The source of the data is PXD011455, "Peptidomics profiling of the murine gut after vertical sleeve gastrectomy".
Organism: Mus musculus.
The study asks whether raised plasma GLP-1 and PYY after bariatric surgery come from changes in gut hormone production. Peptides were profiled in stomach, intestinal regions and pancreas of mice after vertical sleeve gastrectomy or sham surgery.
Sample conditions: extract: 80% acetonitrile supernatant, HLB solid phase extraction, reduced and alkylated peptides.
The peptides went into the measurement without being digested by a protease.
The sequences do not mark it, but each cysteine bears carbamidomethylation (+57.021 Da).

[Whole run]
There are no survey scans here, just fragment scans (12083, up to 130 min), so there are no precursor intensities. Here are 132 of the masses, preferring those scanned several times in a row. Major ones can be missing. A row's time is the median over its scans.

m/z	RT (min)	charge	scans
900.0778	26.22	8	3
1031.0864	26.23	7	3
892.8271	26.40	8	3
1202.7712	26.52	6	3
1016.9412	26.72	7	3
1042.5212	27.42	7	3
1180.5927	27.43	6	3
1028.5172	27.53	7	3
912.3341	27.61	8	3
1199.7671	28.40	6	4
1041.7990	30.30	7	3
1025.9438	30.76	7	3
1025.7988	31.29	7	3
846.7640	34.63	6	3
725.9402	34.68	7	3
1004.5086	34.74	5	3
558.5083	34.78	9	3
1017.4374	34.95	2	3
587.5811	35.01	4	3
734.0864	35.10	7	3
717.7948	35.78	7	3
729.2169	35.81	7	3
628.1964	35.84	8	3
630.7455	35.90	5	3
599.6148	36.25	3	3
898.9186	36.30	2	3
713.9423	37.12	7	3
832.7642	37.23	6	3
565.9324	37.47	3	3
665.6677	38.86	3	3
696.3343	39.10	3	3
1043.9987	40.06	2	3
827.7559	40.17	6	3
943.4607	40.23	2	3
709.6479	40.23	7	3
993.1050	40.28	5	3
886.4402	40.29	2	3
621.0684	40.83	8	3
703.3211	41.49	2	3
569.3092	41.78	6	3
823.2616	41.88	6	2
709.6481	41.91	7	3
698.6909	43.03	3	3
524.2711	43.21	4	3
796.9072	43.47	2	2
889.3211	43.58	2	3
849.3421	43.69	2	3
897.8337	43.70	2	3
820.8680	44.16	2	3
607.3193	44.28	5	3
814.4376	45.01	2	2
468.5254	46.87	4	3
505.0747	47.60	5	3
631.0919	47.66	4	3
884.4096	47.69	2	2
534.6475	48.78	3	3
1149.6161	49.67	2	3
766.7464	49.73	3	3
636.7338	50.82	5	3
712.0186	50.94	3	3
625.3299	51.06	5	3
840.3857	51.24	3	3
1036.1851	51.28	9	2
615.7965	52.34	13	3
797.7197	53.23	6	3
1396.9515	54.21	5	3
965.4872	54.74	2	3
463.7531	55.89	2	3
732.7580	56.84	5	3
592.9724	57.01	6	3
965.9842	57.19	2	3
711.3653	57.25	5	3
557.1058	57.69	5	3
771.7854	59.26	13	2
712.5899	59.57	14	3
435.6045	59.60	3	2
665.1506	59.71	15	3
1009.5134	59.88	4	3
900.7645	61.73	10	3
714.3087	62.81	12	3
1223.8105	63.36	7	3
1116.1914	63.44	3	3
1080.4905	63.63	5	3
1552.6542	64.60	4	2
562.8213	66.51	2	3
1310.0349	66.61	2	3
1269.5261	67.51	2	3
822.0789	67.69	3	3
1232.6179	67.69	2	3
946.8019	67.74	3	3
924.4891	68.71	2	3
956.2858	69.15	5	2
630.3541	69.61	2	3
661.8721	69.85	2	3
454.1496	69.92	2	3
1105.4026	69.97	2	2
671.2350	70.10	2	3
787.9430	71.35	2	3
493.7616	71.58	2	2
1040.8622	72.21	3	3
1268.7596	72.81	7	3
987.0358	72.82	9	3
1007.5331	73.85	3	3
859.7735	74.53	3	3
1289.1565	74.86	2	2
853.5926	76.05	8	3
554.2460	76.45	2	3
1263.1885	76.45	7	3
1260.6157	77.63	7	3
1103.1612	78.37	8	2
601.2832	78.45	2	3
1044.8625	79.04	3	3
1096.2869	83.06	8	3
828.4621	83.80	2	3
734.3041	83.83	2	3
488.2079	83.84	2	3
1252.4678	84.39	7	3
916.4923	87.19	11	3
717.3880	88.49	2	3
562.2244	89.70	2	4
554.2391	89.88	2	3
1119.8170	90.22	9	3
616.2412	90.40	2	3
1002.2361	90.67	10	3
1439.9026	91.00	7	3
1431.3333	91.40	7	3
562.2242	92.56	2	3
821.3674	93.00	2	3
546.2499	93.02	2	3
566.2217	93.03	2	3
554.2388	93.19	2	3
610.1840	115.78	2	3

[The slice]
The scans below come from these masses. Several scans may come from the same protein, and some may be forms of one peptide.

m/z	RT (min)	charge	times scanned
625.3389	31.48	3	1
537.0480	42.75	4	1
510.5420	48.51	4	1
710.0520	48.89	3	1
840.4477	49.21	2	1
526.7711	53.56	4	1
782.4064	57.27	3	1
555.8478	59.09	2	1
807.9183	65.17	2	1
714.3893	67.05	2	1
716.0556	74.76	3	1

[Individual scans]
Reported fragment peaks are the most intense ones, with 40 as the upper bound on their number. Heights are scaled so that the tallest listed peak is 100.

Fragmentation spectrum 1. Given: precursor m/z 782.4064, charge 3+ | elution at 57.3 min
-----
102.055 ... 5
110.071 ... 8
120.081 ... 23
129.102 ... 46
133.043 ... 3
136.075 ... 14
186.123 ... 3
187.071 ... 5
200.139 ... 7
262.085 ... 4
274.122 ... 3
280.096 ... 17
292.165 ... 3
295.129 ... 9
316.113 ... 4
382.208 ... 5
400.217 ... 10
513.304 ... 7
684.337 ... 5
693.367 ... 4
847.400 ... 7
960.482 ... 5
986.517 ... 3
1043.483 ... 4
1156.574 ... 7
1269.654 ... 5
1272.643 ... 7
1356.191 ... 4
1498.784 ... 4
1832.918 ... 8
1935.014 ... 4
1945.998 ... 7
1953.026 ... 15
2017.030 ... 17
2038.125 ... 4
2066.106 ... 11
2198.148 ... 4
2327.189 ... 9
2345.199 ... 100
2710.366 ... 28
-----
Best match: [+42.0106]-SAKAISEQTGKELLYKYICT
Probability: 90%
From: ATP-citrate synthase (Acly, Q91V92)
Fragment matches: {"a1": 102.06, "immonium C(cam)": 133.04, "immonium Y": 136.08, "y2-H2O": 262.09, "y2": 280.10, "b4-H2O": 382.21, "b4": 400.22, "b5": 513.30, "y5": 684.34, "b13²⁺": 693.37, "y6": 847.40, "y7": 960.48, "b12": 1272.64, "y15": 1832.92, "b17-H2O": 1935.01, "y16": 1946.00, "b17": 1953.03, "y17": 2017.03, "a18": 2038.13, "b18": 2066.11, "y19-H2O": 2198.15, "p": 2345.20}

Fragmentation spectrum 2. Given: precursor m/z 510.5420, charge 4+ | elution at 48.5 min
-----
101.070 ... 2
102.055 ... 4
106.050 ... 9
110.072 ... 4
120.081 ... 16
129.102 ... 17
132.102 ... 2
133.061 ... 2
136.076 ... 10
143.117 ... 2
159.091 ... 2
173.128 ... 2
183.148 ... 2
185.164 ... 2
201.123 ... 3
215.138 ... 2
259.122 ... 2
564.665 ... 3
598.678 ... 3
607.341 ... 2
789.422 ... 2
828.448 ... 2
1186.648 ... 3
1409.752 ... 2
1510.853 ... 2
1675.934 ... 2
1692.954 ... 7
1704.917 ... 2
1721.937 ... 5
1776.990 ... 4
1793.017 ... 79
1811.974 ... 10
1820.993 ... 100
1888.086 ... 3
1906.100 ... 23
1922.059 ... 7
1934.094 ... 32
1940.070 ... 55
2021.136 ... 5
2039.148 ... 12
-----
Best match: VKRPWWWRLRVQELS
Probability: 99%
From: Cystathionine beta-synthase (Cbs, Q91WT9)
Fragment matches: {"immonium Q": 101.07, "immonium E": 102.06, "y1": 106.05, "immonium W": 159.09, "y2-H2O": 201.12, "b12³⁺": 564.67, "y12²⁺": 828.45, "y9": 1186.65, "a13": 1793.02, "y13": 1811.97, "b13": 1820.99, "a14": 1906.10, "y14-H2O": 1922.06, "b14": 1934.09, "y14": 1940.07, "p": 2039.15}

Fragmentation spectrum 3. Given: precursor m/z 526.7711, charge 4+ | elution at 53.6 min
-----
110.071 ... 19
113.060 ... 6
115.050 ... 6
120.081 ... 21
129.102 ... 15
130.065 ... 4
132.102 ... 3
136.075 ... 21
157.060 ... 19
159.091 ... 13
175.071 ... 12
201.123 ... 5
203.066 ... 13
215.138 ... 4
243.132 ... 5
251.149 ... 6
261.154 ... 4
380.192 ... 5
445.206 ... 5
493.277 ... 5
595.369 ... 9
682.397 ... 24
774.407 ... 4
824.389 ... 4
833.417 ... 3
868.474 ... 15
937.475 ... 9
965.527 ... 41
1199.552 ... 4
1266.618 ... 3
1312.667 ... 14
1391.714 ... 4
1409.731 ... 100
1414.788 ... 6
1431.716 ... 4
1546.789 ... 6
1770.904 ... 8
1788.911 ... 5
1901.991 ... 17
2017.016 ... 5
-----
Best match: SDLELHPPSYPWSHRGLL
Probability: 99%
From: Cytochrome c1, heme protein, mitochondrial (Cyc1, Q9D0M3)
Fragment matches: {"immonium H": 110.07, "y1": 132.10, "immonium Y": 136.08, "immonium W": 159.09, "a2": 175.07, "b2": 203.07, "LE-CO internal": 215.14, "LE internal": 243.13, "LH internal": 251.15, "ELH internal": 380.19, "PPSY internal": 445.21, "LELH internal": 493.28, "y5": 595.37, "y6": 682.40, "y7": 868.47, "y8": 965.53, "y11": 1312.67, "y12-H2O": 1391.71, "y12": 1409.73, "y13": 1546.79, "y15-H2O": 1770.90, "y15": 1788.91, "y16": 1901.99, "y17": 2017.02}

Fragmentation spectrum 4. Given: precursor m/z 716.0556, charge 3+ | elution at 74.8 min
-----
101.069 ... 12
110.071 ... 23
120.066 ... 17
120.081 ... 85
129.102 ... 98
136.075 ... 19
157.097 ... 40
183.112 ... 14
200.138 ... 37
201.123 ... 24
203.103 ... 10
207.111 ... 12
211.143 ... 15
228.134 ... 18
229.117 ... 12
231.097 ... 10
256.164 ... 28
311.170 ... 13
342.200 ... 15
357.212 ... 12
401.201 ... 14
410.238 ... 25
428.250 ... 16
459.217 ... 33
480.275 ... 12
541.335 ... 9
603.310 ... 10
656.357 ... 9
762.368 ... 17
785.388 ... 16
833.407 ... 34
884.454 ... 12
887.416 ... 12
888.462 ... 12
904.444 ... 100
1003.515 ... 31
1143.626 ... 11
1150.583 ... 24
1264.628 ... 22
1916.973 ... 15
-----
Best match: GVVTAIDLLNFVAAREQTQT
Probability: 99%
From: Cystathionine beta-synthase (Cbs, Q91WT9)
Fragment matches: {"y1": 120.07, "immonium F": 120.08, "a2": 129.10, "b2": 157.10, "VT-H2O internal": 183.11, "LN-CO internal": 200.14, "VT internal": 201.12, "LN internal": 228.13, "ID internal": 229.12, "y2-NH3": 231.10, "b3": 256.16, "IDL internal": 342.20, "b4": 357.21, "TAID internal": 401.20, "b5-H2O": 410.24, "b5": 428.25, "y4-H2O": 459.22, "b6": 541.34, "b7": 656.36, "y6": 762.37, "y7": 833.41, "y8-NH3": 887.42, "y8": 904.44, "y9": 1003.52, "b11": 1143.63, "y10": 1150.58, "y11": 1264.63}

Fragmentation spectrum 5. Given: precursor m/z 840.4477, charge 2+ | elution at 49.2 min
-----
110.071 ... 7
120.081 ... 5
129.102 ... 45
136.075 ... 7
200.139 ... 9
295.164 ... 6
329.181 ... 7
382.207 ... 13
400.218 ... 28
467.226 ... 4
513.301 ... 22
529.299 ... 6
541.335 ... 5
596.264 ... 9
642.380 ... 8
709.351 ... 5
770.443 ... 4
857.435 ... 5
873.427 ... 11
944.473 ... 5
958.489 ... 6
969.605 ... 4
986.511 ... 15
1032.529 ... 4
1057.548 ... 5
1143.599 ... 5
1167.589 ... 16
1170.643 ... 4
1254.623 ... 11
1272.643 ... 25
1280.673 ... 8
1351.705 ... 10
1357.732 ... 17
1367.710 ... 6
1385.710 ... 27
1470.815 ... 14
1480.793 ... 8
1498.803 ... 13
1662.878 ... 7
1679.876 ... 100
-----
Relative to scan 1, the neutral mass is about 665.32 Da lighter. Recurring here: scan 1's b4, b5 and b12. Shifted by that mass: that scan's y7 to 295.16 (y2 here), y15 to 1167.59 (y10 here), y16 to 1280.67 (y11 here), y17 to 1351.71 (y12 here).
Best match: [+42.0106]-SAKAISEQTGKELLY
Probability: 99%
From: ATP-citrate synthase (Acly, Q91V92)
Fragment matches: {"immonium Y": 136.08, "AK internal": 200.14, "y2": 295.16, "b3": 329.18, "b4-H2O": 382.21, "b4": 400.22, "b5": 513.30, "b8": 857.44, "b9": 958.49, "b11": 1143.60, "y10": 1167.59, "b12-H2O": 1254.62, "b12": 1272.64, "y11": 1280.67, "y12": 1351.71, "a13": 1357.73, "b13-H2O": 1367.71, "b13": 1385.71, "a14": 1470.82, "b14-H2O": 1480.79, "b14": 1498.80, "p": 1679.88}

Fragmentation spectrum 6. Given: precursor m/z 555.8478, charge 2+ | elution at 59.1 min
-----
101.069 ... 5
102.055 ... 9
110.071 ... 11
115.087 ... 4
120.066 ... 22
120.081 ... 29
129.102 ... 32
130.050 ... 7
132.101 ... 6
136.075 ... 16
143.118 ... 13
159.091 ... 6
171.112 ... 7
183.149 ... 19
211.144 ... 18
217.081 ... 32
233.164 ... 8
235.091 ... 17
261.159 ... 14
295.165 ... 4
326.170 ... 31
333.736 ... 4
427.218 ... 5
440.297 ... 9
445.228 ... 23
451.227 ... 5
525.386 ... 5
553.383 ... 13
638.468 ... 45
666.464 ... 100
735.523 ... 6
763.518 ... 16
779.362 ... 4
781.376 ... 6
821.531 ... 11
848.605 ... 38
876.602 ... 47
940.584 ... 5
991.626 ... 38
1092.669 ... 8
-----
Best match: AVLRLLPLDT
Probability: 98%
From: Fucose mutarotase (Fuom, Q8R2K1)
Fragment matches: {"y1-H2O": 102.06, "y1": 120.07, "a2": 143.12, "b2": 171.11, "LP-CO internal": 183.15, "LP internal": 211.14, "y2-H2O": 217.08, "y2": 235.09, "PLD internal": 326.17, "b6²⁺": 333.74, "y4-H2O": 427.22, "b4": 440.30, "y4": 445.23, "a5": 525.39, "b5": 553.38, "a6": 638.47, "b6": 666.46, "a7": 735.52, "b7": 763.52, "a8": 848.61, "b8": 876.60, "y8": 940.58, "b9": 991.63}

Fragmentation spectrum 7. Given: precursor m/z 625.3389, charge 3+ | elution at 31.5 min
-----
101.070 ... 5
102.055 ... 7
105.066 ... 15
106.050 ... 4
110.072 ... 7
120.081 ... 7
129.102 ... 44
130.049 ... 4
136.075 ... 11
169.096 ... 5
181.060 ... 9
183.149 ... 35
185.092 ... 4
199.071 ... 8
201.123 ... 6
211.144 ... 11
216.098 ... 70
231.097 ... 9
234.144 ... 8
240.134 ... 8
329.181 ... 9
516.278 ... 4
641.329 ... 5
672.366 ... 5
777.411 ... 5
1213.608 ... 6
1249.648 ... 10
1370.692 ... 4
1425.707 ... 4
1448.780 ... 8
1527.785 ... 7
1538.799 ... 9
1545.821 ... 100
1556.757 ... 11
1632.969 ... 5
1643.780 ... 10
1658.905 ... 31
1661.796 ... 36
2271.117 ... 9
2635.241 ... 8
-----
Best match: SQLPSQSQIKSQTQVKS
Probability: 90%
From: Seminal vesicle secretory protein 3A (Svs3a, F2Z472)
Fragment matches: {"immonium Q": 101.07, "y1": 106.05, "LP-CO internal": 183.15, "PS internal": 185.09, "b2-NH3": 199.07, "LP internal": 211.14, "b2": 216.10, "y2": 234.14, "b3": 329.18, "b6": 641.33, "y6-H2O": 672.37, "y7": 777.41, "y13": 1448.78, "y14": 1545.82, "y15": 1658.91}

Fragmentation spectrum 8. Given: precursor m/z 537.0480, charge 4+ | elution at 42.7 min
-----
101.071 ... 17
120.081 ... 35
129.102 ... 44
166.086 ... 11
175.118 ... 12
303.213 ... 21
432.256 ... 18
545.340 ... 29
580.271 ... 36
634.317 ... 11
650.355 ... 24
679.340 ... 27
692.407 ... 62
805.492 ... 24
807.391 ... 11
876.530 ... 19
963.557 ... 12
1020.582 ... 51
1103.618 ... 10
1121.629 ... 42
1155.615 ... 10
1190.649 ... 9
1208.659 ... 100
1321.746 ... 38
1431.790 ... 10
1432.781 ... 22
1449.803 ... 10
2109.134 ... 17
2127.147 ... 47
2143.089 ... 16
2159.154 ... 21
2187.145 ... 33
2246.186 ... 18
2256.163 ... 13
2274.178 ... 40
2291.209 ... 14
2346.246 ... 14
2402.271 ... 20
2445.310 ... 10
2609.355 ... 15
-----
Best match: QPKDQVQISTGSALFIEKR
Probability: 99%
From: Serine protease inhibitor A3N (Serpina3n, Q91WP6)
Fragment matches: {"a1": 101.07, "immonium F": 120.08, "y1": 175.12, "y2": 303.21, "y3": 432.26, "y4": 545.34, "b5-NH3": 580.27, "b6-NH3": 679.34, "y5": 692.41, "y6": 805.49, "b7-NH3": 807.39, "y7": 876.53, "y8": 963.56, "y9": 1020.58, "y10-H2O": 1103.62, "y10": 1121.63, "y11-H2O": 1190.65, "y11": 1208.66, "y12": 1321.75, "y13-H2O": 1431.79, "y13-NH3": 1432.78, "y13": 1449.80}

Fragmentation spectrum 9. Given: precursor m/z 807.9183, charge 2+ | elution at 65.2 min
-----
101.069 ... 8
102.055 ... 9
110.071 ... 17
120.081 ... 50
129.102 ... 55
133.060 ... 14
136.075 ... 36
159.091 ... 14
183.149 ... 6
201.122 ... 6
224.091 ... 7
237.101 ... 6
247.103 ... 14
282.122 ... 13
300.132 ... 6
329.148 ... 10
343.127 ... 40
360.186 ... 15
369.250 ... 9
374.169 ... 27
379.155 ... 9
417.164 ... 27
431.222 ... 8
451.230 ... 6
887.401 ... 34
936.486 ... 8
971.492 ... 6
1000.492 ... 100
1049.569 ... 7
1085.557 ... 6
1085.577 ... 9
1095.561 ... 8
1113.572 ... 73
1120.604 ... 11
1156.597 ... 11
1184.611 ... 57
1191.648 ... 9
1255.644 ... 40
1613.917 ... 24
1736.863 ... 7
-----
Best match: M[+15.9949]RYVASYLLAALGGN
Probability: 99%
From: Large ribosomal subunit protein P2 (Rplp2, P99027)
Fragment matches: {"y1": 133.06, "immonium Y": 136.08, "y3": 247.10, "y4": 360.19, "LLAA internal": 369.25, "y5": 431.22, "b7": 887.40, "b8-CH4SO": 936.49, "b8": 1000.49, "y11": 1049.57, "a9": 1085.58, "b9-H2O": 1095.56, "b9": 1113.57, "b10-CH4SO": 1120.60, "b10": 1184.61, "b11-CH4SO": 1191.65, "b11": 1255.64}

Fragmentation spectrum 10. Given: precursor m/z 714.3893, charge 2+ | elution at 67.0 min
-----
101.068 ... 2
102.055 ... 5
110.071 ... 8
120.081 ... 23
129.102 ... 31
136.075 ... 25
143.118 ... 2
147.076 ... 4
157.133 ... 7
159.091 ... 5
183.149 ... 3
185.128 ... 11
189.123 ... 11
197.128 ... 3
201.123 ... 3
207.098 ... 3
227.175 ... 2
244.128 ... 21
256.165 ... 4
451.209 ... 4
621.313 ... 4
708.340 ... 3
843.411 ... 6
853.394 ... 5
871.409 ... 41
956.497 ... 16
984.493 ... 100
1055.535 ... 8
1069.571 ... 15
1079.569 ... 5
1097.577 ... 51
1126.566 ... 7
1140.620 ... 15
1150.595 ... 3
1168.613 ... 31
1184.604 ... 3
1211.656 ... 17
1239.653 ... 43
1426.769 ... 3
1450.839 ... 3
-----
Best match: MRYVASYLLAALG
Probability: 99%
From: Large ribosomal subunit protein P2 (Rplp2, P99027)
Fragment matches: {"immonium Y": 136.08, "LA-CO internal": 157.13, "LA internal": 185.13, "y2": 189.12, "LL internal": 227.18, "LAA internal": 256.17, "b3": 451.21, "b5": 621.31, "b6": 708.34, "a7": 843.41, "b7-H2O": 853.39, "b7": 871.41, "a8": 956.50, "b8": 984.49, "b9-H2O": 1079.57, "b9": 1097.58, "y11": 1140.62, "b10-H2O": 1150.60, "b10": 1168.61, "a11": 1211.66, "b11": 1239.65}

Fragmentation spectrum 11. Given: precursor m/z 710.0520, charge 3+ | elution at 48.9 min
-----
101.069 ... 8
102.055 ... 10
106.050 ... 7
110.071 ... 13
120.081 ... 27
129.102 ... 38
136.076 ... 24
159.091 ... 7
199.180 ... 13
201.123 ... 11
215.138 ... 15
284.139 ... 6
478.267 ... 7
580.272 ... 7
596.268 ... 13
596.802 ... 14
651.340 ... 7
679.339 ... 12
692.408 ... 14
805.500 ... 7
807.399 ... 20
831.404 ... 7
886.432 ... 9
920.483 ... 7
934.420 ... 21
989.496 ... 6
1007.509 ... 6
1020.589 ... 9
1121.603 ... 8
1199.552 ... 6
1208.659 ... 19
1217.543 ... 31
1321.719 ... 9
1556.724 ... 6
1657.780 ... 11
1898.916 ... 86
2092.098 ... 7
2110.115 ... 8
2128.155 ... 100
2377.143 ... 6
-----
Compared with scan 8, the neutral mass is about 17.03 Da lighter. The peaks in common include that scan's y5, y6, y9 and y11.
Best match: [-17.0265]-QPKDQVQISTGSALFIEKR
Probability: 90%
From: Serine protease inhibitor A3N (Serpina3n, Q91WP6)
Fragment matches: {"immonium E": 102.06, "immonium F": 120.08, "b5": 580.27, "b6": 679.34, "y5": 692.41, "y6": 805.50, "b7": 807.40, "b8": 920.48, "b9-H2O": 989.50, "b9": 1007.51, "y9": 1020.59, "y11": 1208.66}

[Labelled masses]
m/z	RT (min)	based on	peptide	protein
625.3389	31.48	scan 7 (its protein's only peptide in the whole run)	SQLPSQSQIKSQTQVKS	Svs3a (rests on one peptide)
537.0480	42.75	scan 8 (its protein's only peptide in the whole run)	QPKDQVQISTGSALFIEKR	Serpina3n (rests on one peptide)
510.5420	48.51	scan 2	VKRPWWWRLRVQELS	Cbs
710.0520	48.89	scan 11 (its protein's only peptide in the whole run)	[-17.0265]-QPKDQVQISTGSALFIEKR	Serpina3n (rests on one peptide)
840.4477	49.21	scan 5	[+42.0106]-SAKAISEQTGKELLY	Acly
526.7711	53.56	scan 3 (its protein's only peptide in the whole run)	SDLELHPPSYPWSHRGLL	Cyc1 (rests on one peptide)
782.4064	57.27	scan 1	[+42.0106]-SAKAISEQTGKELLYKYICT	Acly
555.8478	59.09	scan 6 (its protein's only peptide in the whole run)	AVLRLLPLDT	Fuom (rests on one peptide)
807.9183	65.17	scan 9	M[+15.9949]RYVASYLLAALGGN	Rplp2
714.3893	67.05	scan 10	MRYVASYLLAALG	Rplp2
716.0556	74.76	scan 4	GVVTAIDLLNFVAAREQTQT	Cbs

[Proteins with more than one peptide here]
- Scans 1 and 5: 2 peptides of ATP-citrate synthase (Acly, Q91V92). These scans cover residues 2-21 of its 1091 residues.
- Scans 2 and 4: 2 peptides of Cystathionine beta-synthase (Cbs, Q91WT9). These scans cover residues 400-414 and 542-561 of its 561 residues.
- Scans 9 and 10: 2 peptides of Large ribosomal subunit protein P2 (Rplp2, P99027). These scans cover residues 1-15 of its 115 residues.